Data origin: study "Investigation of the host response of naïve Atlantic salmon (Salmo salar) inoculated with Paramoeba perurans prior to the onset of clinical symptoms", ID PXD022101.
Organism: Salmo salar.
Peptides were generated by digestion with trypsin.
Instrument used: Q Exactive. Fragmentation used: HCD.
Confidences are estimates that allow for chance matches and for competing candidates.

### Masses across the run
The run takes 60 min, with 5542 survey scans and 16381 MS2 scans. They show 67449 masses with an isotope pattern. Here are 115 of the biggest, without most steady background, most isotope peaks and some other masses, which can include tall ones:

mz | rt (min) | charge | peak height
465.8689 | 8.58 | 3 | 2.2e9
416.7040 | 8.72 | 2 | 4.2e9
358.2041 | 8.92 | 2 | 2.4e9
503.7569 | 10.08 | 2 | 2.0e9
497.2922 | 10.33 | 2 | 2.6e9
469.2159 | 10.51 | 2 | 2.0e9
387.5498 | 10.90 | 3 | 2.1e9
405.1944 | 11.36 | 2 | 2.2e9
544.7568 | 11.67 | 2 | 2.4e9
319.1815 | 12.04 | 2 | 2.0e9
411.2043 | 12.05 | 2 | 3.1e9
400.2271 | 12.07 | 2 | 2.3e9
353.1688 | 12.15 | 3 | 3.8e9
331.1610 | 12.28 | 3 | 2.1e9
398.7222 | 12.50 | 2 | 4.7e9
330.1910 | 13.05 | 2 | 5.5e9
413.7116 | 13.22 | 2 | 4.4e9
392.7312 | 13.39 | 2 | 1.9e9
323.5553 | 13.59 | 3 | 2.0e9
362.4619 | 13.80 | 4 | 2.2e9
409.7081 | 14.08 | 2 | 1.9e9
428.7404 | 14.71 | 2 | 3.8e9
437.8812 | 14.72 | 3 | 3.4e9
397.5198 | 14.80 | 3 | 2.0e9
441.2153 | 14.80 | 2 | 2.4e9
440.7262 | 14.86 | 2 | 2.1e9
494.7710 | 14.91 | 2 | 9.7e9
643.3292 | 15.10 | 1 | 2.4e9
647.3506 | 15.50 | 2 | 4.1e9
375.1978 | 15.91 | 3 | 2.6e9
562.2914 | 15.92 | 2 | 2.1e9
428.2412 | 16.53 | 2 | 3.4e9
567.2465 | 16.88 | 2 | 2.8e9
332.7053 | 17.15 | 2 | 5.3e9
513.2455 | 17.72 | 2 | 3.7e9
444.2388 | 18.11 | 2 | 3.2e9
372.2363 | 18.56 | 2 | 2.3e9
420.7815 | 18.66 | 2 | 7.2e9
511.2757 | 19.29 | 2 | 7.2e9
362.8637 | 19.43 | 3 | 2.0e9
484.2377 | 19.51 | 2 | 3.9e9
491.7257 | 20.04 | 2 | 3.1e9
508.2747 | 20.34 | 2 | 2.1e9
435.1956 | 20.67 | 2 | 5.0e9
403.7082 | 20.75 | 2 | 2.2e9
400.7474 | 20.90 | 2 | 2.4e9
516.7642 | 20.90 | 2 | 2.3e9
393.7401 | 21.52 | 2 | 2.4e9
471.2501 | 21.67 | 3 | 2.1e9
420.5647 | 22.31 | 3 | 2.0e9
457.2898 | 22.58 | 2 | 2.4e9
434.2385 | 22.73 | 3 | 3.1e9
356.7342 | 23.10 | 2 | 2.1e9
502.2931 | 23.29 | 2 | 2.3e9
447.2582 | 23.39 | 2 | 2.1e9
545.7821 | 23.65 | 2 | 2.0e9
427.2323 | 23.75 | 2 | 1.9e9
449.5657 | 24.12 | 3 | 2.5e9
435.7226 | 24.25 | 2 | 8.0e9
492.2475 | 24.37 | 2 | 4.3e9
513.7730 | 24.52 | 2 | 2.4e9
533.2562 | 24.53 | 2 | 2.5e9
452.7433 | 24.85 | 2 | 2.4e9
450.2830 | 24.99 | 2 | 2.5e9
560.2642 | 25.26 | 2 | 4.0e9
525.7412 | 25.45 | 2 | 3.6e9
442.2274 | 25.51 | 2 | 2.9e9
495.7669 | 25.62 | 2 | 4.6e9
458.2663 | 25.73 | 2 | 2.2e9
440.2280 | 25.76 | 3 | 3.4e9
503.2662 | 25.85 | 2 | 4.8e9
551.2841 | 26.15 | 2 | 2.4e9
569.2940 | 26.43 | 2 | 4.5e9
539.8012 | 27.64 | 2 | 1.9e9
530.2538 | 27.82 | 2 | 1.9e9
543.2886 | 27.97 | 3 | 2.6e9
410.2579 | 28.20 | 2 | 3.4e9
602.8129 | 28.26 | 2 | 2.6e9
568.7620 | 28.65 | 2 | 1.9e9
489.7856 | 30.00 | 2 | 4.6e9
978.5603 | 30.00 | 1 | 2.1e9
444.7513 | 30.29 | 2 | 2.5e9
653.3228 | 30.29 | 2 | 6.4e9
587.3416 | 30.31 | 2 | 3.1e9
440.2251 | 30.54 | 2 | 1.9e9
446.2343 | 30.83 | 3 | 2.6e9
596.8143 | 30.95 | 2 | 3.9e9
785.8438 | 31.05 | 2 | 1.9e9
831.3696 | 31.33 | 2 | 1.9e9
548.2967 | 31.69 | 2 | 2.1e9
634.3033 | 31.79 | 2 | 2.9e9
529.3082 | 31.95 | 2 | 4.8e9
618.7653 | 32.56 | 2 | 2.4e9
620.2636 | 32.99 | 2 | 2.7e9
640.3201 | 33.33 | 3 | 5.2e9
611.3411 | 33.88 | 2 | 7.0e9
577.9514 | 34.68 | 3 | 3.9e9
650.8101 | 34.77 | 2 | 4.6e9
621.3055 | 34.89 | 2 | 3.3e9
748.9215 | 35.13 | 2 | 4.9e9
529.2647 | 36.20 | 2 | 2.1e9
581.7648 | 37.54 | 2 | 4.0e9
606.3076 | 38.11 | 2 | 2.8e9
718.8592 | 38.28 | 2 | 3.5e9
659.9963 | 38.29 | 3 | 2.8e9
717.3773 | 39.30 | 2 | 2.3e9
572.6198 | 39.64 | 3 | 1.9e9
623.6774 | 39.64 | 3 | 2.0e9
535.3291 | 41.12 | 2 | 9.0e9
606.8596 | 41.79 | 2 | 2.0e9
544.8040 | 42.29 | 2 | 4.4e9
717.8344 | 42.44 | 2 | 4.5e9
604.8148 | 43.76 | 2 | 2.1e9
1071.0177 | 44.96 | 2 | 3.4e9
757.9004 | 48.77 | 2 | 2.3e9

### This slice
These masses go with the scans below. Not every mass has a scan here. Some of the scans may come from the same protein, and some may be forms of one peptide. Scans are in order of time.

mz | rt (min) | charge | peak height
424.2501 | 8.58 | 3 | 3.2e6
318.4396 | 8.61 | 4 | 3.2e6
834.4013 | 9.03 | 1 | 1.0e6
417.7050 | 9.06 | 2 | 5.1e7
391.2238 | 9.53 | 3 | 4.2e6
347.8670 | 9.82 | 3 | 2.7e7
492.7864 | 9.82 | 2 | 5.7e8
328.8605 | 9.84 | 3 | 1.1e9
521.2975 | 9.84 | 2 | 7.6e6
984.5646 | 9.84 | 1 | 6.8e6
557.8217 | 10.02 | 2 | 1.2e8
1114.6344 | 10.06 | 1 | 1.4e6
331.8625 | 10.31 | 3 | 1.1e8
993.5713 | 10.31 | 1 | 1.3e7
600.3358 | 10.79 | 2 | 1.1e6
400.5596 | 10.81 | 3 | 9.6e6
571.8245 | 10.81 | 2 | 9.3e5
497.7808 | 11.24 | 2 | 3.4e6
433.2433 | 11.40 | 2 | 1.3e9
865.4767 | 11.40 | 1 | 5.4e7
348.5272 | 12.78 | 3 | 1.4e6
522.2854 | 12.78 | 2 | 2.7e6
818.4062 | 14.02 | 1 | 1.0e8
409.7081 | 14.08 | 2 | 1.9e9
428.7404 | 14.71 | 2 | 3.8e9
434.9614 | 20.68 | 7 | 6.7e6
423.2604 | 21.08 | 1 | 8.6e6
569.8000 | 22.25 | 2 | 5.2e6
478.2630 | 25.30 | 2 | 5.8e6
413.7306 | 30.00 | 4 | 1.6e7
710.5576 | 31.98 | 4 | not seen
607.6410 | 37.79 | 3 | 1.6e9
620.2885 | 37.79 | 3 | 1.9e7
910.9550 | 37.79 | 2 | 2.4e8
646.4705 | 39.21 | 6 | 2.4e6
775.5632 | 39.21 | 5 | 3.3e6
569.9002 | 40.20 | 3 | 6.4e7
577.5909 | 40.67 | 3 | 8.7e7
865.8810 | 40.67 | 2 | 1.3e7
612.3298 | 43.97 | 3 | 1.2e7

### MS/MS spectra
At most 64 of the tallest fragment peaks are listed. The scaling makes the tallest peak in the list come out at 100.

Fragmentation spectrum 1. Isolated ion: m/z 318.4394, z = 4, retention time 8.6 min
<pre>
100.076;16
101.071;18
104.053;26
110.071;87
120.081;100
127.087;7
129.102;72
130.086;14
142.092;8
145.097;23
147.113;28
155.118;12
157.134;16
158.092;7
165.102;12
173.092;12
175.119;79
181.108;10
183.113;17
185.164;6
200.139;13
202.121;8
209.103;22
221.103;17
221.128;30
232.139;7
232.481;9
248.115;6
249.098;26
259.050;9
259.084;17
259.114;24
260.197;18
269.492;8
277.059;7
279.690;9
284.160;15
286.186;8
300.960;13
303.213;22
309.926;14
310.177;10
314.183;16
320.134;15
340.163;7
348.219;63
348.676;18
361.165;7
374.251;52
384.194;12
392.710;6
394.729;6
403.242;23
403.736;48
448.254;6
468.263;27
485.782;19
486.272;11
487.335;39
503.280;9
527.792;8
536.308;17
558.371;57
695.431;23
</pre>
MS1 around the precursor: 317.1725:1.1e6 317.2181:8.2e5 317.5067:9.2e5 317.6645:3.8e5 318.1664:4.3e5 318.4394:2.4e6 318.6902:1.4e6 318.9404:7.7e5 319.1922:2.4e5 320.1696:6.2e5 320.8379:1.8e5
What each peak is: 175.119 is y1; 303.213 is y2; 374.251 is y3; 487.335 is y4; 558.371 is y5; 279.690 is y5(2+); 695.431 is y6; 348.219 is y6(2+); 232.481 is y6(3+); 485.782 is y8(2+); 536.308 is y9(2+); 200.139 is b2; 448.254 is b4; 392.710 is b7(2+); 158.092 is y1-NH3; 286.186 is y2-NH3; 403.736 is y7-NH3(2+); 527.792 is y9-NH3(2+); 183.113 is b2-NH3; 284.160 is b3-NH3; 142.092 is b3-H2O(2+); 348.676 is b6-NH3(2+); 384.194 is b7-NH3(2+); 314.183 is precursor-NH3(4+); 145.097 is internal-AT-CO; 173.092 is internal-AT; 181.108 is internal-HA-CO; 209.103 is internal-HA; 101.071 is Q immonium; 110.071 is H immonium; 120.081 is F immonium
Peptide candidates: {"KATFQHAIAKR": "99%"}

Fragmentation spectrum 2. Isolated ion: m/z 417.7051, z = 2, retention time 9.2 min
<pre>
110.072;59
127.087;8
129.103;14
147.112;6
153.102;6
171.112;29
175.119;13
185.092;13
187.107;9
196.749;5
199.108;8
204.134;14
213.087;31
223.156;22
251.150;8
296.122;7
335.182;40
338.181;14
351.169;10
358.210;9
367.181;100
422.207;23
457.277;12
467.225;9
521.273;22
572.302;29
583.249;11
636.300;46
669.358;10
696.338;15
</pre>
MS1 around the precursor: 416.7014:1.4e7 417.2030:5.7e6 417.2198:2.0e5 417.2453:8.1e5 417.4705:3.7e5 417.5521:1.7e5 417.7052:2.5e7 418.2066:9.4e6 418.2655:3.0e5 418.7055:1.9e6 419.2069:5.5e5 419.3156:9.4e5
What each peak is: 147.112 is y1; 204.134 is y2; 351.169 is y3; 422.207 is y4; 521.273 is y5; 636.300 is y6; 367.181 is y7(2+); 199.108 is b2; 129.103 is y1-H2O; 187.107 is y2-NH3; 358.210 is y4-CH4SO; 457.277 is y5-CH4SO; 572.302 is y6-CH4SO; 669.358 is y7-CH4SO; 335.182 is y7-CH4SO(2+); 296.122 is b3-H2O; 171.112 is a2; 185.092 is internal-PD-CO; 213.087 is internal-PD
Peptide candidates: {"TPDVAM[Oxidation]GK": "99%"}

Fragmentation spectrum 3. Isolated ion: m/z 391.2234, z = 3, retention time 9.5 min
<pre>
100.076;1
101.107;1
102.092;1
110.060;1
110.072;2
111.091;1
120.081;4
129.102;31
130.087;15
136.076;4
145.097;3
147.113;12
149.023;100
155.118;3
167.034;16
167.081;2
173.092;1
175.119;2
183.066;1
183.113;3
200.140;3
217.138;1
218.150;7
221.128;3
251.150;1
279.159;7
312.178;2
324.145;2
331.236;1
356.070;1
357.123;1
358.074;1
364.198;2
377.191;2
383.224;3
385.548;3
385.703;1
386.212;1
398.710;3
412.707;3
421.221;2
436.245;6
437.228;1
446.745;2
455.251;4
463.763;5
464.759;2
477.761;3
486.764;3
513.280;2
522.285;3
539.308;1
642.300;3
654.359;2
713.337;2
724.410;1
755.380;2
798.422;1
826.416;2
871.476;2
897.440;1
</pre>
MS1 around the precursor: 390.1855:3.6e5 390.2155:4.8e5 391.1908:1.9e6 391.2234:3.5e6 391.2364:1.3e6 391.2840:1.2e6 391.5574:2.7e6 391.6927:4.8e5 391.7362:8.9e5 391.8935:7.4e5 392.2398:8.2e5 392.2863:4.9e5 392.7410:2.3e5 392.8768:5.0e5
Relative to scan 1, this peptide measures about 99.08 Da lighter. The peaks in common include that scan's b2. Shifted by that mass, divided by the ion's charge: that scan's y8(2+) to 436.245 (y7(2+) here), y9(2+) to 486.764 (y8(2+) here).
What each peak is: 147.113 is y1; 218.150 is y2; 331.236 is y3; 724.410 is y6; 871.476 is y7; 436.245 is y7(2+); 486.764 is y8(2+); 522.285 is y9(2+); 200.140 is b2; 385.703 is b6(2+); 421.221 is b7(2+); 477.761 is b8(2+); 513.280 is b9(2+); 129.102 is y1-H2O; 130.087 is y1-NH3; 183.113 is b2-NH3; 377.191 is b6-NH3(2+); 412.707 is b7-NH3(2+); 101.107 is a1; 385.548 is precursor-NH3(3+); 110.072 is H immonium; 120.081 is F immonium
Peptide candidates: {"KATFQH[Carbamidomethyl]AIAK": "75%", "something else": "25%"}

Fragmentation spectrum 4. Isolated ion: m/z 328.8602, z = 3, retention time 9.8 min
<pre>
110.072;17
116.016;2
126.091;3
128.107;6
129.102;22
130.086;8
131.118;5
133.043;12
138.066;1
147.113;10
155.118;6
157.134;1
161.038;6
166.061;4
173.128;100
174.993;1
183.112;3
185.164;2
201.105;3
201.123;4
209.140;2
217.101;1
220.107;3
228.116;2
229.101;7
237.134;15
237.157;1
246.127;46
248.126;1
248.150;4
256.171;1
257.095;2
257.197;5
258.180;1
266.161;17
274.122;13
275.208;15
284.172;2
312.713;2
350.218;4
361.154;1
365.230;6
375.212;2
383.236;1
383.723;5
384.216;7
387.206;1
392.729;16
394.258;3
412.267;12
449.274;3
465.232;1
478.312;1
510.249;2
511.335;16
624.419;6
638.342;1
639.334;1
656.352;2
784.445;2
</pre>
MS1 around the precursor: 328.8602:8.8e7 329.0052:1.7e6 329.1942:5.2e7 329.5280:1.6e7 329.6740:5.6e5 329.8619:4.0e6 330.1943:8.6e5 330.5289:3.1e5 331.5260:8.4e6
What each peak is: 147.113 is y1; 275.208 is y2; 412.267 is y3; 511.335 is y4; 256.171 is y4(2+); 624.419 is y5; 312.713 is y5(2+); 784.445 is y6; 392.729 is y6(2+); 449.274 is y7(2+); 201.123 is b2; 361.154 is b3; 129.102 is y1-H2O; 130.086 is y1-NH3; 257.197 is y2-H2O; 258.180 is y2-NH3; 394.258 is y3-H2O; 384.216 is y6-NH3(2+); 183.112 is b2-H2O; 173.128 is a2; 209.140 is internal-VH-CO; 237.134 is internal-VH; 246.127 is internal-LC[Carbamidomethyl]-CO; 266.161 is internal-HK; 274.122 is internal-LC[Carbamidomethyl]; 350.218 is internal-IVH; 365.230 is internal-VHK; 387.206 is internal-LC[Carbamidomethyl]I; 478.312 is internal-IVHK; 510.249 is internal-C[Carbamidomethyl]IVH; 110.072 is H immonium; 133.043 is C(cam) immonium
Peptide candidates: {"SLC[Carbamidomethyl]IVHKK": "99%"}

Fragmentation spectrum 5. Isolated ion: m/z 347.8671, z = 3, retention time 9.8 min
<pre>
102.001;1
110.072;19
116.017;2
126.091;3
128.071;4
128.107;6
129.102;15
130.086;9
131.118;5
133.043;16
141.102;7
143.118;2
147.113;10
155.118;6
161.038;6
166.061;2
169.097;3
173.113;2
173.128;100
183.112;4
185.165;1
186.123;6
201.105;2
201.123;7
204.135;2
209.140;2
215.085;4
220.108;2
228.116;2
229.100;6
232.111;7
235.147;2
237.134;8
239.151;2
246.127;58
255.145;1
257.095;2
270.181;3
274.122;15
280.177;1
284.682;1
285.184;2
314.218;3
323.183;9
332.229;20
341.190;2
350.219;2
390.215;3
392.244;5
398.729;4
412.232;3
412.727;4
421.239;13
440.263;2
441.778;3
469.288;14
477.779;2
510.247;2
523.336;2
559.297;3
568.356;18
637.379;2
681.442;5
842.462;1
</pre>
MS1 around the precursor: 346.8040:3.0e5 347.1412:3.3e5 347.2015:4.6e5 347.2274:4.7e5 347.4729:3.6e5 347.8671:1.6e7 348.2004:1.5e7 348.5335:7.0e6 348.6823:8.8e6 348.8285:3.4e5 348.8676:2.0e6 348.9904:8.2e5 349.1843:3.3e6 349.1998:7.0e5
Relative to scan 4, the neutral mass is about 57.02 Da heavier. Shared peaks include that scan's b2 and y1. Shifted by that mass, divided by the ion's charge: scan 4's y2 to 332.229, y3 to 469.288, y4 to 568.356, y4(2+) to 284.682, y5 to 681.442.
What each peak is: 147.113 is y1; 332.229 is y2; 469.288 is y3; 235.147 is y3(2+); 568.356 is y4; 284.682 is y4(2+); 681.442 is y5; 421.239 is y6(2+); 477.779 is y7(2+); 201.123 is b2; 129.102 is y1-H2O; 130.086 is y1-NH3; 314.218 is y2-H2O; 412.727 is y6-NH3(2+); 183.112 is b2-H2O; 173.128 is a2; 209.140 is internal-VH-CO; 237.134 is internal-VH; 246.127 is internal-LC[Carbamidomethyl]-CO; 274.122 is internal-LC[Carbamidomethyl]; 323.183 is internal-HK[Carbamidomethyl]; 350.219 is internal-IVH; 510.247 is internal-C[Carbamidomethyl]IVH; 110.072 is H immonium; 133.043 is C(cam) immonium
Peptide candidates: {"SLC[Carbamidomethyl]IVHK[Carbamidomethyl]K": "75%", "something else": "25%"}

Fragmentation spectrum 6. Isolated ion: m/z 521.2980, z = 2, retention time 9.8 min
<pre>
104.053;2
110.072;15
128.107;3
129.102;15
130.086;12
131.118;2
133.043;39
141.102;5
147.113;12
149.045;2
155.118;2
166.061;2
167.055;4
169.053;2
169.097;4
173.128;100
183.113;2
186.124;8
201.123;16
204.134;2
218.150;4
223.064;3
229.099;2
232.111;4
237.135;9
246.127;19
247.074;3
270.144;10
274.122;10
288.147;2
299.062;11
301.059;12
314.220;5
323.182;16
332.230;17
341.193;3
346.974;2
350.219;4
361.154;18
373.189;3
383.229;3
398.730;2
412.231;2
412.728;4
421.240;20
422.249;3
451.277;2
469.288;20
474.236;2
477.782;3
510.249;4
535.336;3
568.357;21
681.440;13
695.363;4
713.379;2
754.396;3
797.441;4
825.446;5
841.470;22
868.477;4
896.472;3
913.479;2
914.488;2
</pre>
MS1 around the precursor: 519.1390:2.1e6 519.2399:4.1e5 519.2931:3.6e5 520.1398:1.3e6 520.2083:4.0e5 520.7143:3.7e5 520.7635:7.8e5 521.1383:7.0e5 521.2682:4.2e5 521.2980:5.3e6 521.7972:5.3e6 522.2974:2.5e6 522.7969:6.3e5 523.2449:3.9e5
Relative to scan 4, the neutral mass is about 57.02 Da heavier. Recurring here: that scan's b2, b3 and y1. Moved by the same mass: that scan's y2 to 332.230, y3 to 469.288, y4 to 568.357, y5 to 681.440, y6 to 841.470.
What each peak is: 147.113 is y1; 332.230 is y2; 469.288 is y3; 568.357 is y4; 681.440 is y5; 841.470 is y6; 421.240 is y6(2+); 477.782 is y7(2+); 201.123 is b2; 361.154 is b3; 474.236 is b4; 129.102 is y1-H2O; 130.086 is y1-NH3; 314.220 is y2-H2O; 451.277 is y3-H2O; 412.728 is y6-NH3(2+); 183.113 is b2-H2O; 173.128 is a2; 237.135 is internal-VH; 246.127 is internal-LC[Carbamidomethyl]-CO; 274.122 is internal-LC[Carbamidomethyl]; 323.182 is internal-HK[Carbamidomethyl]; 350.219 is internal-IVH; 373.189 is internal-C[Carbamidomethyl]IV; 422.249 is internal-VHK[Carbamidomethyl]; 510.249 is internal-C[Carbamidomethyl]IVH; 535.336 is internal-IVHK[Carbamidomethyl]; 110.072 is H immonium; 133.043 is C(cam) immonium
Peptide candidates: {"SLC[Carbamidomethyl]IVHK[Carbamidomethyl]K": "75%", "something else": "25%"}

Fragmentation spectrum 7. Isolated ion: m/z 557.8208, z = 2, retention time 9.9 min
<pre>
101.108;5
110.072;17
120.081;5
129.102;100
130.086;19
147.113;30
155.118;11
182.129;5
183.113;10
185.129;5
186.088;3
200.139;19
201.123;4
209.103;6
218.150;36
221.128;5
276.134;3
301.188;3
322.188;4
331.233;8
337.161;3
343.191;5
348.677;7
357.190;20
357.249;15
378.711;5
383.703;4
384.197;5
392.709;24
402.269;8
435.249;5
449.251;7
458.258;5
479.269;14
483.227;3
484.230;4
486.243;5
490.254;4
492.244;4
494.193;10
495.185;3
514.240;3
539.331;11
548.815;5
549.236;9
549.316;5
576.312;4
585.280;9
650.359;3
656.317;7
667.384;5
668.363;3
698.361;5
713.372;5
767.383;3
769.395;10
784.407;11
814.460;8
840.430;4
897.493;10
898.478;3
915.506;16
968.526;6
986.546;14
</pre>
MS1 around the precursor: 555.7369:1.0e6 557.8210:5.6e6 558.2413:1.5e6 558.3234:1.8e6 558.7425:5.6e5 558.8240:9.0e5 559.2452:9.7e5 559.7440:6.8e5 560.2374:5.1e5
Against scan 1, this peptide measures about 156.10 Da lighter. The peaks in common include scan 1's b2 and b7(2+). Moved by the same mass: scan 1's y2 to 147.113 (y1 here), y3 to 218.150 (y2 here), y4 to 331.233 (y3 here), y5 to 402.269 (y4 here), y6 to 539.331 (y5 here).
What each peak is: 147.113 is y1; 218.150 is y2; 331.233 is y3; 402.269 is y4; 539.331 is y5; 667.384 is y6; 814.460 is y7; 915.506 is y8; 458.258 is y8(2+); 986.546 is y9; 200.139 is b2; 301.188 is b3; 576.312 is b5; 713.372 is b6; 357.190 is b6(2+); 784.407 is b7; 392.709 is b7(2+); 897.493 is b8; 449.251 is b8(2+); 968.526 is b9; 129.102 is y1-H2O; 130.086 is y1-NH3; 201.123 is y2-NH3; 650.359 is y6-NH3; 898.478 is y8-NH3; 182.129 is b2-H2O; 183.113 is b2-NH3; 348.677 is b6-NH3(2+); 767.383 is b7-NH3; 383.703 is b7-H2O(2+); 384.197 is b7-NH3(2+); 101.108 is a1; 548.815 is precursor-H2O(2+); 549.316 is precursor-NH3(2+); 185.129 is internal-AI; 209.103 is internal-HA; 276.134 is internal-FQ; 322.188 is internal-HAI; 337.161 is internal-QHA; 484.230 is internal-FQHA; 514.240 is internal-TFQH; 110.072 is H immonium; 120.081 is F immonium
Peptide candidates: {"KATFQHAIAK": "99%"}

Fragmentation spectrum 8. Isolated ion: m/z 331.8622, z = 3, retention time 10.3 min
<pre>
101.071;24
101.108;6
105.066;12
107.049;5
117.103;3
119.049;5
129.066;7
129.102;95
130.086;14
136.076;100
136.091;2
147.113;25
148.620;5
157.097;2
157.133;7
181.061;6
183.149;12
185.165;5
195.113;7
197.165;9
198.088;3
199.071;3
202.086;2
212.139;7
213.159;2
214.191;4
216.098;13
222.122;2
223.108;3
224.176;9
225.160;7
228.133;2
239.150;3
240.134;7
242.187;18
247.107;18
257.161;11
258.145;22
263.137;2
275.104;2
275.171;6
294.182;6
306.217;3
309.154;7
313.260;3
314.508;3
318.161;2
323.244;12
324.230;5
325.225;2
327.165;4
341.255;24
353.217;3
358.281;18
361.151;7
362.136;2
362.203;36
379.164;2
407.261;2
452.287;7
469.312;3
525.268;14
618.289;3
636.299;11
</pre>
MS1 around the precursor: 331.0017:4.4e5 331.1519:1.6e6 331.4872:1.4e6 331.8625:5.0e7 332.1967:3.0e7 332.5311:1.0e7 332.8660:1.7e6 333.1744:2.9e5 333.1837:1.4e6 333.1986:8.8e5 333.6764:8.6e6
What each peak is: 147.113 is y1; 275.171 is y2; 362.203 is y3; 525.268 is y4; 263.137 is y4(2+); 327.165 is y5(2+); 242.187 is b2; 341.255 is b3; 469.312 is b4; 129.102 is y1-H2O; 130.086 is y1-NH3; 257.161 is y2-H2O; 258.145 is y2-NH3; 636.299 is y5-NH3; 318.161 is y5-H2O(2+); 224.176 is b2-H2O; 225.160 is b2-NH3; 323.244 is b3-H2O; 324.230 is b3-NH3; 452.287 is b4-NH3; 101.108 is a1; 214.191 is a2; 313.260 is a3; 185.165 is internal-LV-CO; 198.088 is internal-SQ-H2O; 213.159 is internal-LV; 216.098 is internal-SQ; 228.133 is internal-VQ; 361.151 is internal-QYS-H2O; 379.164 is internal-QYS; 101.071 is Q immonium; 136.076 is Y immonium
Peptide candidates: {"KLVQYSQK": "99%"}

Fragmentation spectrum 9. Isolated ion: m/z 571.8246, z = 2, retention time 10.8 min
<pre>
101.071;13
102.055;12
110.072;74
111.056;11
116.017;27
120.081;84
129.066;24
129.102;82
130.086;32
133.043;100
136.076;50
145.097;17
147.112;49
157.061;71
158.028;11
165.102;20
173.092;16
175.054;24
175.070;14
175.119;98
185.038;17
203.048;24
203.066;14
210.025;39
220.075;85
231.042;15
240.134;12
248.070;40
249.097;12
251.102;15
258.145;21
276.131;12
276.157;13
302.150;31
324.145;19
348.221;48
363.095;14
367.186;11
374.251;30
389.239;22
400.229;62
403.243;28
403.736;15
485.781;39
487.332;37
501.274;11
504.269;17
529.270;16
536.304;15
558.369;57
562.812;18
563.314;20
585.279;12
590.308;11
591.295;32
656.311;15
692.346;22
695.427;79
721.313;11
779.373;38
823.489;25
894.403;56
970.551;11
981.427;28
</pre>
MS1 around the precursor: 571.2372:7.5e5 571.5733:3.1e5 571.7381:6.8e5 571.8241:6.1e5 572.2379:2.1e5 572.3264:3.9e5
Against scan 1, this peptide measures about 128.09 Da lighter. The peaks in common include scan 1's y1, y3, y4, y5, y6, y6(2+), y8(2+) and y9(2+).
What each peak is: 175.119 is y1; 374.251 is y3; 487.332 is y4; 558.369 is y5; 695.427 is y6; 348.221 is y6(2+); 823.489 is y7; 970.551 is y8; 485.781 is y8(2+); 536.304 is y9(2+); 173.092 is b2; 585.279 is b5; 656.311 is b6; 403.736 is y7-NH3(2+); 302.150 is b3-H2O; 145.097 is a2; 562.812 is precursor-H2O(2+); 563.314 is precursor-NH3(2+); 101.071 is Q immonium; 110.072 is H immonium; 120.081 is F immonium
Peptide candidates: {"ATFQHAIAKR": "99%"}
Probably mixed in: C[Carbamidomethyl]SDSTSDLEK/2 at m/z 571.24, with 147.112 is y1; 248.070 is b2; 276.157 is y2; 363.095 is b3; 389.239 is y3; 504.269 is y4; 591.295 is y5; 692.346 is y6; 779.373 is y7; 894.403 is y8

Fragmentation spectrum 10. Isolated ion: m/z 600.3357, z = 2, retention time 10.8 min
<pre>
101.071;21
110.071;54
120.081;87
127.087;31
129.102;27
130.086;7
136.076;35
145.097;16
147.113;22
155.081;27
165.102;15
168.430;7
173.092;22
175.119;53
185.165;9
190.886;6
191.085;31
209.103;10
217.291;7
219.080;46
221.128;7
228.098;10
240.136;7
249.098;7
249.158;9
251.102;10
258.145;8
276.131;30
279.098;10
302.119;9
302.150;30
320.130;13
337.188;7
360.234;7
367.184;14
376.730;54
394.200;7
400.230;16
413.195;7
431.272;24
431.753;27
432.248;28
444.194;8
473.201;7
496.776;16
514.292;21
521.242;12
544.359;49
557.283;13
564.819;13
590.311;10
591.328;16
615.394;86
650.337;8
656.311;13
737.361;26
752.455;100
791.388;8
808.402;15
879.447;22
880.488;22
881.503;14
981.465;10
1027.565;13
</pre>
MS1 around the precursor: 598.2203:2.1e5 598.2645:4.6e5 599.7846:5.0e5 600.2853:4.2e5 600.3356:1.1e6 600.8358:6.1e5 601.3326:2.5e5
Compared with scan 9, this peptide measures about 57.02 Da heavier. Recurring here: that scan's b2, b6 and y1. Moved by the same mass, divided by the ion's charge: that scan's y3 to 431.272, y4 to 544.359, y5 to 615.394, y6 to 752.455, y6(2+) to 376.730.
What each peak is: 175.119 is y1; 360.234 is y2; 431.272 is y3; 544.359 is y4; 615.394 is y5; 752.455 is y6; 376.730 is y6(2+); 1027.565 is y8; 514.292 is y8(2+); 564.819 is y9(2+); 173.092 is b2; 656.311 is b6; 432.248 is y7-NH3(2+); 155.081 is b2-H2O; 302.150 is b3-H2O; 145.097 is a2; 591.328 is precursor-H2O(2+); 209.103 is internal-HA; 413.195 is internal-FQH; 101.071 is Q immonium; 110.071 is H immonium; 120.081 is F immonium
Peptide candidates: {"ATFQHAIAK[Carbamidomethyl]R": "90%"}

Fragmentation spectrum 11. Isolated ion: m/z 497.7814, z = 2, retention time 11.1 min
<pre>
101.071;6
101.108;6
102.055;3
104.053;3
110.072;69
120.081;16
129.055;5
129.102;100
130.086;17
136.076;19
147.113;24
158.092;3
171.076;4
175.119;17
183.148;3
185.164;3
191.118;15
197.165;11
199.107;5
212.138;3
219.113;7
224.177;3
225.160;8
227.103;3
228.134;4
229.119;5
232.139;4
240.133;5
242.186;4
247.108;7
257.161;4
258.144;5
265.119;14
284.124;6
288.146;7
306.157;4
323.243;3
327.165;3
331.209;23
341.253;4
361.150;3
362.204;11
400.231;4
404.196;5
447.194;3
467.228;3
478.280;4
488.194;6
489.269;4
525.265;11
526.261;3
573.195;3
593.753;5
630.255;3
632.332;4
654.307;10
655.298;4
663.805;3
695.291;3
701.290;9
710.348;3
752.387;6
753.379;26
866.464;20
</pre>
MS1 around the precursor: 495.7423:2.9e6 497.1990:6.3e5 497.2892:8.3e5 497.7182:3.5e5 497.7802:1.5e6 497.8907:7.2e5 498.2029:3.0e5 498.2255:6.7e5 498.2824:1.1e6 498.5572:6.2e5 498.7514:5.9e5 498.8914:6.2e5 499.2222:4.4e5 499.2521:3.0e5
Against scan 8, this peptide measures about 0.98 Da heavier. The peaks in common include that scan's b2, b3, y1, y3 and y4.
What each peak is: 147.113 is y1; 362.204 is y3; 525.265 is y4; 654.307 is y5; 753.379 is y6; 866.464 is y7; 242.186 is b2; 341.253 is b3; 129.102 is y1-H2O; 130.086 is y1-NH3; 257.161 is y2-H2O; 258.144 is y2-NH3; 224.177 is b2-H2O; 225.160 is b2-NH3; 323.243 is b3-H2O; 101.108 is a1; 489.269 is precursor-NH3(2+); 101.071 is Q immonium; 136.076 is Y immonium
Peptide candidates: {"KLVQ[Deamidated]YSQK": "99%"}

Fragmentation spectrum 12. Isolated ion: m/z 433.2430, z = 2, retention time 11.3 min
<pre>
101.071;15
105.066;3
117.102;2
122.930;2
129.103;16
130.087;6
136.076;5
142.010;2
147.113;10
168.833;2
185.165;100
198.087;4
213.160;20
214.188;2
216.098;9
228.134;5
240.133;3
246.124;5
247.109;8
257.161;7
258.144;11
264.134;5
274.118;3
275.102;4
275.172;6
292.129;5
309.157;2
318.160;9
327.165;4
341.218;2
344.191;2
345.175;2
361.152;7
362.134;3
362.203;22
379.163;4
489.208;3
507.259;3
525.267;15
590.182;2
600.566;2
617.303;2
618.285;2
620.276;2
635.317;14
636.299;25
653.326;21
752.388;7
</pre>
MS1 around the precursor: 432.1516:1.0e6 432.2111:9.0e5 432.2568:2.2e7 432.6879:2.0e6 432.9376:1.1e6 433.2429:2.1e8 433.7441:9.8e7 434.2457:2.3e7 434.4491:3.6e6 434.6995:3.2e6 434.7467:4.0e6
Against scan 8, the neutral mass is about 128.09 Da lighter. Shared peaks include that scan's y1, y2, y3, y4 and y5(2+). Moved by the same mass: that scan's b3 to 213.160 (b2 here), b4 to 341.218 (b3 here).
What each peak is: 147.113 is y1; 275.172 is y2; 362.203 is y3; 525.267 is y4; 653.326 is y5; 327.165 is y5(2+); 752.388 is y6; 213.160 is b2; 341.218 is b3; 129.103 is y1-H2O; 130.087 is y1-NH3; 257.161 is y2-H2O; 258.144 is y2-NH3; 344.191 is y3-H2O; 345.175 is y3-NH3; 507.259 is y4-H2O; 635.317 is y5-H2O; 636.299 is y5-NH3; 318.160 is y5-H2O(2+); 185.165 is a2; 198.087 is internal-SQ-H2O; 216.098 is internal-SQ; 228.134 is internal-VQ; 264.134 is internal-QY-CO; 292.129 is internal-QY; 361.152 is internal-QYS-H2O; 379.163 is internal-QYS; 101.071 is Q immonium; 136.076 is Y immonium
Peptide candidates: {"LVQYSQK": "99%"}

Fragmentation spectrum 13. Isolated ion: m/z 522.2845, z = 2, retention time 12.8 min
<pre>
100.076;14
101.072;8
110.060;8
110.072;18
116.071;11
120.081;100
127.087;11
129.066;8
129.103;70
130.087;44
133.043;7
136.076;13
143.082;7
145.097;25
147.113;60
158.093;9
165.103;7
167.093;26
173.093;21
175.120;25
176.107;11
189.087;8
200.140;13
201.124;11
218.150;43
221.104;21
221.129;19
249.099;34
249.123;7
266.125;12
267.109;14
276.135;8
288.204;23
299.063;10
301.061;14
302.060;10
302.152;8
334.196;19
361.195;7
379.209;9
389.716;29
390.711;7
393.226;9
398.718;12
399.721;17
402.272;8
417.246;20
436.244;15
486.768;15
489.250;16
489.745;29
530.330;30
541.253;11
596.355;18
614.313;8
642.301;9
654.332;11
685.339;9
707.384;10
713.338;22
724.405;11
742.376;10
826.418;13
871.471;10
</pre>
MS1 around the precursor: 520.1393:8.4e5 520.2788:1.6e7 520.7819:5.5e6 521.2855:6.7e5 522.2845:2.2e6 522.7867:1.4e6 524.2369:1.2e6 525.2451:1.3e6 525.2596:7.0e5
Against scan 7, the neutral mass is about 71.07 Da lighter. Recurring here: that scan's y1, y2 and y4. Shifted by that mass: that scan's b6 to 642.301 (b5 here), b7 to 713.338 (b6 here), b8 to 826.418 (b7 here).
What each peak is: 147.113 is y1; 218.150 is y2; 402.272 is y4; 596.355 is y5; 724.405 is y6; 436.244 is y7(2+); 486.768 is y8(2+); 173.093 is b2; 642.301 is b5; 713.338 is b6; 826.418 is b7; 129.103 is y1-H2O; 130.087 is y1-NH3; 200.140 is y2-H2O; 201.124 is y2-NH3; 707.384 is y6-NH3; 302.152 is b3-H2O; 145.097 is a2; 685.339 is a6; 221.129 is internal-TF-CO; 249.123 is internal-TF; 266.125 is internal-H[Carbamidomethyl]A; 276.135 is internal-FQ; 379.209 is internal-H[Carbamidomethyl]AI; 541.253 is internal-FQH[Carbamidomethyl]A; 101.072 is Q immonium; 110.072 is H immonium; 120.081 is F immonium
Peptide candidates: {"ATFQH[Carbamidomethyl]AIAK": "90%"}

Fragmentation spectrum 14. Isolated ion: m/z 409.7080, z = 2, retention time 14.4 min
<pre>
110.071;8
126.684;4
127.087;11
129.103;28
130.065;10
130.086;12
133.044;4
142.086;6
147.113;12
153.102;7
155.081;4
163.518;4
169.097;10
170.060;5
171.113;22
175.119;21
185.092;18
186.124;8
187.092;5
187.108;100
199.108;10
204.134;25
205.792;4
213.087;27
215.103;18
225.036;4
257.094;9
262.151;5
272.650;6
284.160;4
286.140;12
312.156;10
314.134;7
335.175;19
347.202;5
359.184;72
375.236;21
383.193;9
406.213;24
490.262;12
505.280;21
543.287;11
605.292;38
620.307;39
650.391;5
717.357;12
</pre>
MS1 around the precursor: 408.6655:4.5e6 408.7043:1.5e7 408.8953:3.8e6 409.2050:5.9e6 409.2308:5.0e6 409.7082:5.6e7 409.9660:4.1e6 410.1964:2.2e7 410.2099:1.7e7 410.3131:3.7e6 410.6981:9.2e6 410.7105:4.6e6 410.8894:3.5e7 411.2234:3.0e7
Compared with scan 2, the neutral mass is about 15.99 Da lighter. The peaks in common include that scan's b2, y1 and y2. Shifted by that mass, divided by the ion's charge: that scan's y3 to 335.175, y4 to 406.213, y5 to 505.280, y6 to 620.307, y7(2+) to 359.184.
What each peak is: 147.113 is y1; 204.134 is y2; 335.175 is y3; 406.213 is y4; 505.280 is y5; 620.307 is y6; 717.357 is y7; 359.184 is y7(2+); 199.108 is b2; 314.134 is b3; 129.103 is y1-H2O; 130.086 is y1-NH3; 186.124 is y2-H2O; 187.108 is y2-NH3; 171.113 is a2; 286.140 is a3; 185.092 is internal-PD-CO; 213.087 is internal-PD; 215.103 is internal-DV; 312.156 is internal-PDV; 383.193 is internal-PDVA
Peptide candidates: {"TPDVAMGK": "99%"}

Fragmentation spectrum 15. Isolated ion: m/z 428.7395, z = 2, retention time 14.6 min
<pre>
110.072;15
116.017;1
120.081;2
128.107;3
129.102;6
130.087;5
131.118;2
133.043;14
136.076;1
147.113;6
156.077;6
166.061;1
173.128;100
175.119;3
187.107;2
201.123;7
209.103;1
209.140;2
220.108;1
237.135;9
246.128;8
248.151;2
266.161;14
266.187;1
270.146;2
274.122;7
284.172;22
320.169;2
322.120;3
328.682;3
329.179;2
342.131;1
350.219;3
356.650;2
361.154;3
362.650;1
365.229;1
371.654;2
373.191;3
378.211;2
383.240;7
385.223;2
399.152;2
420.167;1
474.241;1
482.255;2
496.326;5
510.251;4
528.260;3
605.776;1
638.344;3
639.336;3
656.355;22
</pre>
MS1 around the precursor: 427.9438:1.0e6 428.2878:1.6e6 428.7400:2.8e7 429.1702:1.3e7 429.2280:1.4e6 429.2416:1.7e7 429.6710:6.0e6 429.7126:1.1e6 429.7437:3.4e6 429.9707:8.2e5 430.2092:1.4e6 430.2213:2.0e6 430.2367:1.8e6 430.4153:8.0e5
Relative to scan 4, the neutral mass is about 128.09 Da lighter. Recurring here: scan 4's b2, b3 and y1. Shifted by that mass, divided by the ion's charge: that scan's y3 to 284.172 (y2 here), y4 to 383.240 (y3 here), y5 to 496.326 (y4 here), y6 to 656.355 (y5 here), y6(2+) to 328.682 (y5(2+) here).
What each peak is: 147.113 is y1; 284.172 is y2; 383.240 is y3; 496.326 is y4; 656.355 is y5; 328.682 is y5(2+); 385.223 is y6(2+); 201.123 is b2; 361.154 is b3; 474.241 is b4; 129.102 is y1-H2O; 130.087 is y1-NH3; 266.161 is y2-H2O; 365.229 is y3-H2O; 320.169 is y5-NH3(2+); 173.128 is a2; 209.140 is internal-VH-CO; 237.135 is internal-VH; 246.128 is internal-LC[Carbamidomethyl]-CO; 274.122 is internal-LC[Carbamidomethyl]; 350.219 is internal-IVH; 373.191 is internal-C[Carbamidomethyl]IV; 510.251 is internal-C[Carbamidomethyl]IVH; 110.072 is H immonium; 133.043 is C(cam) immonium
Peptide candidates: {"SLC[Carbamidomethyl]IVHK": "99%"}

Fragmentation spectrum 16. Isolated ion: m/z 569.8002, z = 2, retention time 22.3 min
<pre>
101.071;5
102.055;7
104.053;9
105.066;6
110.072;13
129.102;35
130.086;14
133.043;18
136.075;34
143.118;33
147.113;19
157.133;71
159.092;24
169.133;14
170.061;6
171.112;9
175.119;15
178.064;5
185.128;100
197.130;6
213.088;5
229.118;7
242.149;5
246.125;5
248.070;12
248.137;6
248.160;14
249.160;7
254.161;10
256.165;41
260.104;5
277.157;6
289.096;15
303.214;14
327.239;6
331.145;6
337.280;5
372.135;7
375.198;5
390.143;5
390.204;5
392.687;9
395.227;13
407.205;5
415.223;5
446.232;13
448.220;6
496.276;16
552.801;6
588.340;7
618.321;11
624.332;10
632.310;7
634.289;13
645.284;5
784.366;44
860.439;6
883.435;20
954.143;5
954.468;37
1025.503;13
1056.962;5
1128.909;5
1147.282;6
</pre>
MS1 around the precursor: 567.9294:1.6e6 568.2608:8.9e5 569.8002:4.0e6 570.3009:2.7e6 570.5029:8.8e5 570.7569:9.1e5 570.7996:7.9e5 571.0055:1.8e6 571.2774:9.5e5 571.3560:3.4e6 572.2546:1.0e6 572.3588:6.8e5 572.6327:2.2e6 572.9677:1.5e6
What each peak is: 147.113 is y1; 248.160 is y2; 395.227 is y3; 496.276 is y4; 624.332 is y5; 784.366 is y6; 392.687 is y6(2+); 883.435 is y7; 954.468 is y8; 1025.503 is y9; 185.128 is b2; 256.165 is b3; 129.102 is y1-H2O; 130.086 is y1-NH3; 157.133 is a2; 143.118 is internal-AV-CO; 171.112 is internal-AV; 242.149 is internal-AAV; 260.104 is internal-VC[Carbamidomethyl]; 289.096 is internal-C[Carbamidomethyl]Q; 331.145 is internal-AVC[Carbamidomethyl]; 372.135 is internal-C[Carbamidomethyl]QT-H2O; 390.143 is internal-C[Carbamidomethyl]QT; 101.071 is Q immonium; 133.043 is C(cam) immonium
Peptide candidates: {"IAAVC[Carbamidomethyl]QTFTK": "99%"}

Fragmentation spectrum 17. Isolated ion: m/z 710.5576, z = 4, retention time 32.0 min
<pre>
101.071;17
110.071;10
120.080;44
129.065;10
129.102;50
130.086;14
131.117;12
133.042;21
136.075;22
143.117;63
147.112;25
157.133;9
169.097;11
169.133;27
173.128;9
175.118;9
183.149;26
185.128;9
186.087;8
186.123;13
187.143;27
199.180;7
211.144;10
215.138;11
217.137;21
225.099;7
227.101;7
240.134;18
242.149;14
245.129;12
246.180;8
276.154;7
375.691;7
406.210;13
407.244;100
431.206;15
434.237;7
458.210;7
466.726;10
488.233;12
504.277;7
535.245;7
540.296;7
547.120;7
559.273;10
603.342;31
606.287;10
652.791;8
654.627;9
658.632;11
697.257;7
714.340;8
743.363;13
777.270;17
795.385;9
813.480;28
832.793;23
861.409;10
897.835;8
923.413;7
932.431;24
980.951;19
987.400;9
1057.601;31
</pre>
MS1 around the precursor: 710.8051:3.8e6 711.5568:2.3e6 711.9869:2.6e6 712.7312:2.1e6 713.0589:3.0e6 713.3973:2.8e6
What each peak is: 147.112 is y1; 246.180 is y2; 406.210 is y3; 535.245 is y4; 606.287 is y5; 743.363 is y6; 987.400 is y8; 697.257 is y11(2+); 777.270 is y12(2+); 897.835 is y14(2+); 861.409 is b7; 431.206 is b7(2+); 932.431 is b8; 466.726 is b8(2+); 129.102 is y1-H2O; 130.086 is y1-NH3; 832.793 is y13-NH3(2+); 458.210 is b8-NH3(2+); 101.071 is Q immonium; 110.071 is H immonium; 120.080 is F immonium; 133.042 is C(cam) immonium
Peptide candidates: {"FAK[Carbamidomethyl]EAEQALLQC[Carbamidomethyl]C[Carbamidomethyl]DMEDHAEC[Carbamidomethyl]VK": "50%", "[Carbamidomethyl]-FAKEAEQALLQC[Carbamidomethyl]C[Carbamidomethyl]DMEDHAEC[Carbamidomethyl]VK": "15%", "something else": "35%"}
The site of the modification is ambiguous.

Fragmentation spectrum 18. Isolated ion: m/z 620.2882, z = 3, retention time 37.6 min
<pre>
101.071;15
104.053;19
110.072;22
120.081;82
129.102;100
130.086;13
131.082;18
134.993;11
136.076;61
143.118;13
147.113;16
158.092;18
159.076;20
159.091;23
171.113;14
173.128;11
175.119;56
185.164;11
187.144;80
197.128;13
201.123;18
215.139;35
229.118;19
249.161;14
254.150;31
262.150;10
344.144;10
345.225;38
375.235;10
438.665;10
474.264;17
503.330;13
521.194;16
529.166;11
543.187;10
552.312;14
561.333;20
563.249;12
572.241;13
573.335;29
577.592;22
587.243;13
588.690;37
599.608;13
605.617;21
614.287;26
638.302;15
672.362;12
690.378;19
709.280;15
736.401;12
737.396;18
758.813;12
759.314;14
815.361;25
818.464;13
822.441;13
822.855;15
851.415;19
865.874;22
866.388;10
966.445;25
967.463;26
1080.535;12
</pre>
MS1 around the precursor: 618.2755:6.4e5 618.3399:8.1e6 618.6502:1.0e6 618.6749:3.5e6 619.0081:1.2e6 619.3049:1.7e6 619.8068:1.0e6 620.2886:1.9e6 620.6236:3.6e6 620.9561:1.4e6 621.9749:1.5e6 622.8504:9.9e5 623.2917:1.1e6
What each peak is: 175.119 is y1; 262.150 is y2; 375.235 is y3; 561.333 is y5; 690.378 is y6; 587.243 is y10(2+); 709.280 is y12(2+); 758.813 is y13(2+); 815.361 is y14(2+); 865.874 is y15(2+); 577.592 is y15(3+); 158.092 is y1-NH3; 672.362 is y6-H2O; 614.287 is precursor-H2O(3+); 759.314 is y13(2+) iso1
Peptide candidates: {"KTLVDEVC[Carbamidomethyl]ADESVLSR plus a calcium ion in place of two protons (+37.947 Da), site not determined": "90%"}

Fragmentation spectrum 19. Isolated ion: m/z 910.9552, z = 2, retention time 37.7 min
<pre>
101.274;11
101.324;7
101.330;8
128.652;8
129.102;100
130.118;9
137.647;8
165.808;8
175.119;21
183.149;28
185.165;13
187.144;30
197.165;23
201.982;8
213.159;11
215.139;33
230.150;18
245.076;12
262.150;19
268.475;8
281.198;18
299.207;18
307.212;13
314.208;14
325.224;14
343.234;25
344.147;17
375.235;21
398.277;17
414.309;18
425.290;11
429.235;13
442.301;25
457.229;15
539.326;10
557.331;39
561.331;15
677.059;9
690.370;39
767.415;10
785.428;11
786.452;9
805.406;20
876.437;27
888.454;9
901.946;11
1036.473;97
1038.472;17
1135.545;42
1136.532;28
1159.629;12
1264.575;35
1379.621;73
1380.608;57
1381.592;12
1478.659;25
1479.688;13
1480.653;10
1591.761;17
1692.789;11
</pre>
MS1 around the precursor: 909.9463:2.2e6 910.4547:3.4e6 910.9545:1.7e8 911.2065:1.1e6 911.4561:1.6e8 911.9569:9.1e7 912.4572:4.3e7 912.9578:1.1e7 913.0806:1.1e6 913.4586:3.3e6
Compared with scan 18, the neutral mass is about 37.95 Da lighter. The peaks in common include that scan's y1, y2, y3, y5 and y6.
What each peak is: 175.119 is y1; 262.150 is y2; 375.235 is y3; 561.331 is y5; 690.370 is y6; 805.406 is y7; 876.437 is y8; 1036.473 is y9; 1135.545 is y10; 1264.575 is y11; 1379.621 is y12; 1478.659 is y13; 1591.761 is y14; 1692.789 is y15; 230.150 is b2; 343.234 is b3; 442.301 is b4; 557.331 is b5; 785.428 is b7; 325.224 is b3-H2O; 539.326 is b5-H2O; 767.415 is b7-H2O; 414.309 is a4; 901.946 is precursor-H2O(2+); 185.165 is internal-LV-CO; 187.144 is internal-TL-CO; 213.159 is internal-LV; 215.139 is internal-TL; 245.076 is internal-DE; 314.208 is internal-TLV; 344.147 is internal-VDE; 429.235 is internal-TLVD; 457.229 is internal-LVDE
Peptide candidates: {"KTLVDEVC[Carbamidomethyl]ADESVLSR": "99%"}

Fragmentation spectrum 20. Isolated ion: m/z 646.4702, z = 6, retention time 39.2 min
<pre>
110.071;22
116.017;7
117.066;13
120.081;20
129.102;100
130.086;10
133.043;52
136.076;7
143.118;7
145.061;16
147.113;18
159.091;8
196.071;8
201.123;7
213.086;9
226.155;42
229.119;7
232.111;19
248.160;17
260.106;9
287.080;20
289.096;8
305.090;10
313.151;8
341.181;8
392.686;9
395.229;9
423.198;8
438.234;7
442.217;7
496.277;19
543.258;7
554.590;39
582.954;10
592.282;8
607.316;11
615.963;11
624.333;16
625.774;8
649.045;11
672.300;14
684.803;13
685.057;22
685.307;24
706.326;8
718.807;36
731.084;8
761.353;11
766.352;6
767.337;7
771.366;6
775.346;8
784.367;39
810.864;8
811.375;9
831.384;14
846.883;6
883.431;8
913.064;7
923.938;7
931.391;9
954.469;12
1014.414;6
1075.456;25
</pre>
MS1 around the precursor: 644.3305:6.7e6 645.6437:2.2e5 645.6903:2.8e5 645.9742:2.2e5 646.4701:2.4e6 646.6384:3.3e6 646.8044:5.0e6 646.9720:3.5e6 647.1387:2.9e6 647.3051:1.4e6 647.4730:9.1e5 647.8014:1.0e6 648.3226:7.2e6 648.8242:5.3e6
Relative to scan 16, this peptide measures about 2735.19 Da heavier. The peaks in common include that scan's y2, y3, y4, y5, y6, y6(2+), y7 and y8.
What each peak is: 147.113 is y1; 248.160 is y2; 395.229 is y3; 496.277 is y4; 624.333 is y5; 784.367 is y6; 392.686 is y6(2+); 883.431 is y7; 442.217 is y7(2+); 954.469 is y8; 145.061 is b2; 305.090 is b3; 1075.456 is b10; 129.102 is y1-H2O; 130.086 is y1-NH3; 766.352 is y6-H2O; 767.337 is y6-NH3; 287.080 is b3-H2O; 117.066 is a2; 341.181 is internal-KPD; 423.198 is internal-DVHA; 438.234 is internal-KPDP; 110.071 is H immonium; 120.081 is F immonium; 133.043 is C(cam) immonium; 136.076 is Y immonium
Peptide candidates: {"GSC[Carbamidomethyl]VEAMKPDPKPDGLSEHYDVHADIAAVC[Carbamidomethyl]QTFTK": "90%"}

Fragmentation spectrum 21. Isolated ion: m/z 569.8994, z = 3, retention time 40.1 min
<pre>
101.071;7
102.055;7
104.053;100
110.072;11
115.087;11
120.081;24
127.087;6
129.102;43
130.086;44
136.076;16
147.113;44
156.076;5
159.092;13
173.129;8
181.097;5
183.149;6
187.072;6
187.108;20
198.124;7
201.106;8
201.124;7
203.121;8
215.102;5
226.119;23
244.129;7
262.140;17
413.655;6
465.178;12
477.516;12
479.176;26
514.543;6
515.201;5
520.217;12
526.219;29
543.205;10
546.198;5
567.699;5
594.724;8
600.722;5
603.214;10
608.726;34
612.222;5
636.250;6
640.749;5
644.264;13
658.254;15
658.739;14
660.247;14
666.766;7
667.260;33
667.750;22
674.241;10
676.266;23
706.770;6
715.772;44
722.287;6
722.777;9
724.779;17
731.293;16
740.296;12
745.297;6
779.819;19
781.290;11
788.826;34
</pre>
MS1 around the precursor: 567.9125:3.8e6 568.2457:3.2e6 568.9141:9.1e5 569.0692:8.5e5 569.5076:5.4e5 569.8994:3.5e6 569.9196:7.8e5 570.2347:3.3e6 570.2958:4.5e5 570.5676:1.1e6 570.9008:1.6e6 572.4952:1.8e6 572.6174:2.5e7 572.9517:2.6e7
What each peak is: 147.113 is y1; 262.140 is y2; 640.749 is y11(2+); 676.266 is y12(2+); 740.296 is y13(2+); 788.826 is y14(2+); 526.219 is y14(3+); 129.102 is y1-H2O; 130.086 is y1-NH3; 244.129 is y2-H2O; 667.260 is y12-H2O(2+); 667.750 is y12-NH3(2+); 731.293 is y13-H2O(2+); 779.819 is y14-H2O(2+); 201.106 is a2; 187.108 is internal-VD-CO; 198.124 is internal-PQ-CO; 215.102 is internal-VD; 226.119 is internal-PQ; 101.071 is Q immonium; 104.053 is M immonium; 120.081 is F immonium
Peptide candidates: {"MPQASFQEMAGMVDK with a calcium ion in place of two protons (+37.947 Da); the site is not settled": "40%", "something else": "60%"}

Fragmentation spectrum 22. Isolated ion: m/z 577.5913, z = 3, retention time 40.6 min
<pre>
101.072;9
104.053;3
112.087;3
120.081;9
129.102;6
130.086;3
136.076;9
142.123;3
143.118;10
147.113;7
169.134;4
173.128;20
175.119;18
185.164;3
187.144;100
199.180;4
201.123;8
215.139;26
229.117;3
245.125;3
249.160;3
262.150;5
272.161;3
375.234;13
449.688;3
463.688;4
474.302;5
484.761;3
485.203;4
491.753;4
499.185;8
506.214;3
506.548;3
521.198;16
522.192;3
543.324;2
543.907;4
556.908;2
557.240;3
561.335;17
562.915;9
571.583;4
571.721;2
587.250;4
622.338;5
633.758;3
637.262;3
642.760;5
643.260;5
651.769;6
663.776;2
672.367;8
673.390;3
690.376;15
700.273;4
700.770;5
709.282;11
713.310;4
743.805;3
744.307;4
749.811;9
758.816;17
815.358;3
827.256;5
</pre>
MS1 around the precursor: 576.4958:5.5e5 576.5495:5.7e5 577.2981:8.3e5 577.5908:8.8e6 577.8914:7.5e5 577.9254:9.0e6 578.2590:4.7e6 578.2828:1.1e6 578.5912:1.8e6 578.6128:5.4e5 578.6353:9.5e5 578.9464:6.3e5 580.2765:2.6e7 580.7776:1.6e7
Against scan 18, the neutral mass is about 128.09 Da lighter. The peaks in common include scan 18's y1, y2, y3, y5, y6, y12(2+), y13(2+) and y14(2+).
What each peak is: 175.119 is y1; 262.150 is y2; 375.234 is y3; 474.302 is y4; 561.335 is y5; 690.376 is y6; 651.769 is y11(2+); 709.282 is y12(2+); 758.816 is y13(2+); 506.214 is y13(3+); 815.358 is y14(2+); 543.907 is y14(3+); 215.139 is b2; 245.125 is y2-NH3; 543.324 is y5-H2O; 672.367 is y6-H2O; 642.760 is y11-H2O(2+); 643.260 is y11-NH3(2+); 700.273 is y12-H2O(2+); 700.770 is y12-NH3(2+); 749.811 is y13-H2O(2+); 187.144 is a2; 571.583 is precursor-H2O(3+); 173.128 is internal-LS-CO; 201.123 is internal-LS; 112.087 is R-NH3 immonium; 506.548 is y13(3+) iso1
Peptide candidates: {"TLVDEVC[Carbamidomethyl]ADESVLSR plus a calcium ion in place of two protons (+37.947 Da), site not determined": "90%"}

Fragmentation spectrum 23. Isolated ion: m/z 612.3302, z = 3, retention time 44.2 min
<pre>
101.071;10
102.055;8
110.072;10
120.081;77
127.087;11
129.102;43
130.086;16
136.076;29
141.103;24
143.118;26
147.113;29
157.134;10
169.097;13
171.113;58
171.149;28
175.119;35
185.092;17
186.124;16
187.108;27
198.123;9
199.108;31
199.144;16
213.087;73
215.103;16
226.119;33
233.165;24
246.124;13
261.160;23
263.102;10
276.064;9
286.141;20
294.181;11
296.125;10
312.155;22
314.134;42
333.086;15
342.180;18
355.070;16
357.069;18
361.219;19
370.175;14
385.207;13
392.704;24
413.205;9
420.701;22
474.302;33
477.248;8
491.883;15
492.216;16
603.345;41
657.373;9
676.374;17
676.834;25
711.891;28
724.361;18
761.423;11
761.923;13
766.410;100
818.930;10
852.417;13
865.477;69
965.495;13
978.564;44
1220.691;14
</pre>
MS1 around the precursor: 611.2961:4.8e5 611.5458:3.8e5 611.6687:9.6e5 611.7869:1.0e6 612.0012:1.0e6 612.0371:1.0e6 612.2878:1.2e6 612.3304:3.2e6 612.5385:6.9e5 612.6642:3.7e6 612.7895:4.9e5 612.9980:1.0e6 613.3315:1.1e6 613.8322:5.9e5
Against scan 14, this peptide measures about 1016.57 Da heavier. Shared peaks include scan 14's b2 and b3. Moved by the same mass: that scan's y2 to 1220.691 (y10 here).
What each peak is: 175.119 is y1; 361.219 is y3; 474.302 is y4; 603.345 is y5; 766.410 is y6; 865.477 is y7; 978.564 is y8; 1220.691 is y10; 676.374 is y11(2+); 711.891 is y12(2+); 761.423 is y13(2+); 199.108 is b2; 314.134 is b3; 413.205 is b4; 296.125 is b3-H2O; 420.701 is b8-NH3(2+); 171.113 is a2; 286.141 is a3; 385.207 is a4; 169.097 is internal-SV-H2O; 185.092 is internal-PD-CO; 187.108 is internal-SV; 213.087 is internal-PD; 215.103 is internal-DV; 312.155 is internal-PDV; 102.055 is E immonium; 136.076 is Y immonium; 761.923 is y13(2+) iso1
Peptide candidates: {"TPDVAMGK[Carbamidomethyl]LVYEISVR": "70%", "something else": "30%"}

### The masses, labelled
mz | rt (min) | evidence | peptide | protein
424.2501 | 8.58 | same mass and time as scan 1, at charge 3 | KATFQHAIAKR | alb2
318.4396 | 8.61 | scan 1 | KATFQHAIAKR | alb2
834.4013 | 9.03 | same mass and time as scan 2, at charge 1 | TPDVAM[Oxidation]GK | alb2 (or a close relative)
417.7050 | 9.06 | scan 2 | TPDVAM[Oxidation]GK | alb2 (or a close relative)
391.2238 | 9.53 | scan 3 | KATFQH[Carbamidomethyl]AIAK (uncertain) | alb2, if the peptide is right
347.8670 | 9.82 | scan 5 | SLC[Carbamidomethyl]IVHK[Carbamidomethyl]K (uncertain) | alb2 (or a close relative), if the peptide is right
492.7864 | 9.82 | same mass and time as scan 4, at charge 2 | SLC[Carbamidomethyl]IVHKK | alb2 (or a close relative)
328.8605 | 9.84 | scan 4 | SLC[Carbamidomethyl]IVHKK | alb2 (or a close relative)
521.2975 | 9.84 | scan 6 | SLC[Carbamidomethyl]IVHK[Carbamidomethyl]K (uncertain) | alb2 (or a close relative), if the peptide is right
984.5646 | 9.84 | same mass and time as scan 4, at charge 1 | SLC[Carbamidomethyl]IVHKK | alb2 (or a close relative)
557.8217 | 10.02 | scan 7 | KATFQHAIAK | alb2
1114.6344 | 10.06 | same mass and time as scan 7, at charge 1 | KATFQHAIAK | alb2
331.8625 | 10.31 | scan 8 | KLVQYSQK | alb2 (or a close relative)
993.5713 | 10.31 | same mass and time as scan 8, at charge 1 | KLVQYSQK | alb2 (or a close relative)
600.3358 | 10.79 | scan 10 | ATFQHAIAK[Carbamidomethyl]R | alb2
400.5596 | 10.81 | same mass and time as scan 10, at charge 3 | ATFQHAIAK[Carbamidomethyl]R | alb2
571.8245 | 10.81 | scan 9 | ATFQHAIAKR | alb2
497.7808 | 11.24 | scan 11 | KLVQ[Deamidated]YSQK | alb2 (or a close relative)
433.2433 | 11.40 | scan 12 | LVQYSQK | alb2 (or a close relative)
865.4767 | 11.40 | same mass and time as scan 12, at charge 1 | LVQYSQK | alb2 (or a close relative)
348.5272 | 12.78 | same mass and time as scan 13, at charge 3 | ATFQH[Carbamidomethyl]AIAK | alb2
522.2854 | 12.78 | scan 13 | ATFQH[Carbamidomethyl]AIAK | alb2
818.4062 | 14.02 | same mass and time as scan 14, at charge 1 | TPDVAMGK | alb2 (or a close relative)
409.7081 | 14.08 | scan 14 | TPDVAMGK | alb2 (or a close relative)
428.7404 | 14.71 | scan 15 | SLC[Carbamidomethyl]IVHK | alb2 (or a close relative)
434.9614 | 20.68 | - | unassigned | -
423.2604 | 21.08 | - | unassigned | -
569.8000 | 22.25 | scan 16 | IAAVC[Carbamidomethyl]QTFTK | alb2 (or a close relative)
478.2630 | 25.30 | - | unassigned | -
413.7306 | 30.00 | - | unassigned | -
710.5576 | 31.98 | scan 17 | FAK[Carbamidomethyl]EAEQALLQC[Carbamidomethyl]C[Carbamidomethyl]DMEDHAEC[Carbamidomethyl]VK (only a guess) | alb2 (or a close relative), if the peptide is right
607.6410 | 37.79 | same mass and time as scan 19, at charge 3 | KTLVDEVC[Carbamidomethyl]ADESVLSR | alb2 (or a close relative)
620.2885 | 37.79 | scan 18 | KTLVDEVC[Carbamidomethyl]ADESVLSR + a calcium ion in place of two protons (+37.947 Da) (site open) | alb2 (or a close relative)
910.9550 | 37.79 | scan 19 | KTLVDEVC[Carbamidomethyl]ADESVLSR | alb2 (or a close relative)
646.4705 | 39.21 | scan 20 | GSC[Carbamidomethyl]VEAMKPDPKPDGLSEHYDVHADIAAVC[Carbamidomethyl]QTFTK | alb2
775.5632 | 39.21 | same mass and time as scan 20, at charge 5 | GSC[Carbamidomethyl]VEAMKPDPKPDGLSEHYDVHADIAAVC[Carbamidomethyl]QTFTK | alb2
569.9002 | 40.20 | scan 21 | MPQASFQEMAGMVDK + a calcium ion in place of two protons (+37.947 Da) (site open) (only a guess) | alb2, if the peptide is right
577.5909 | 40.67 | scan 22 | TLVDEVC[Carbamidomethyl]ADESVLSR with a calcium ion in place of two protons (+37.947 Da) (unlocalised) | alb2 (or a close relative)
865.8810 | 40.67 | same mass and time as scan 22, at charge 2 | TLVDEVC[Carbamidomethyl]ADESVLSR and a calcium ion in place of two protons (+37.947 Da), position not fixed by the fragments | alb2 (or a close relative)
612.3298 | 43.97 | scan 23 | TPDVAMGK[Carbamidomethyl]LVYEISVR (uncertain) | alb2 (or a close relative), if the peptide is right

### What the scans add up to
- Scans 1, 2, 4, 7, 8, 9, 10, 11, 12, 13, 14, 15, 16, 18, 19, 20 and 22: 13 peptides of Albumin 2 (alb2, Q03156). These scans cover residues 200-210, 216-223, 233-240, 276-291 and 307-349 of its 608 residues. 8 of the peptides could also come from a close relative. Scans 3, 5, 6, 17, 21 and 23 may belong here too.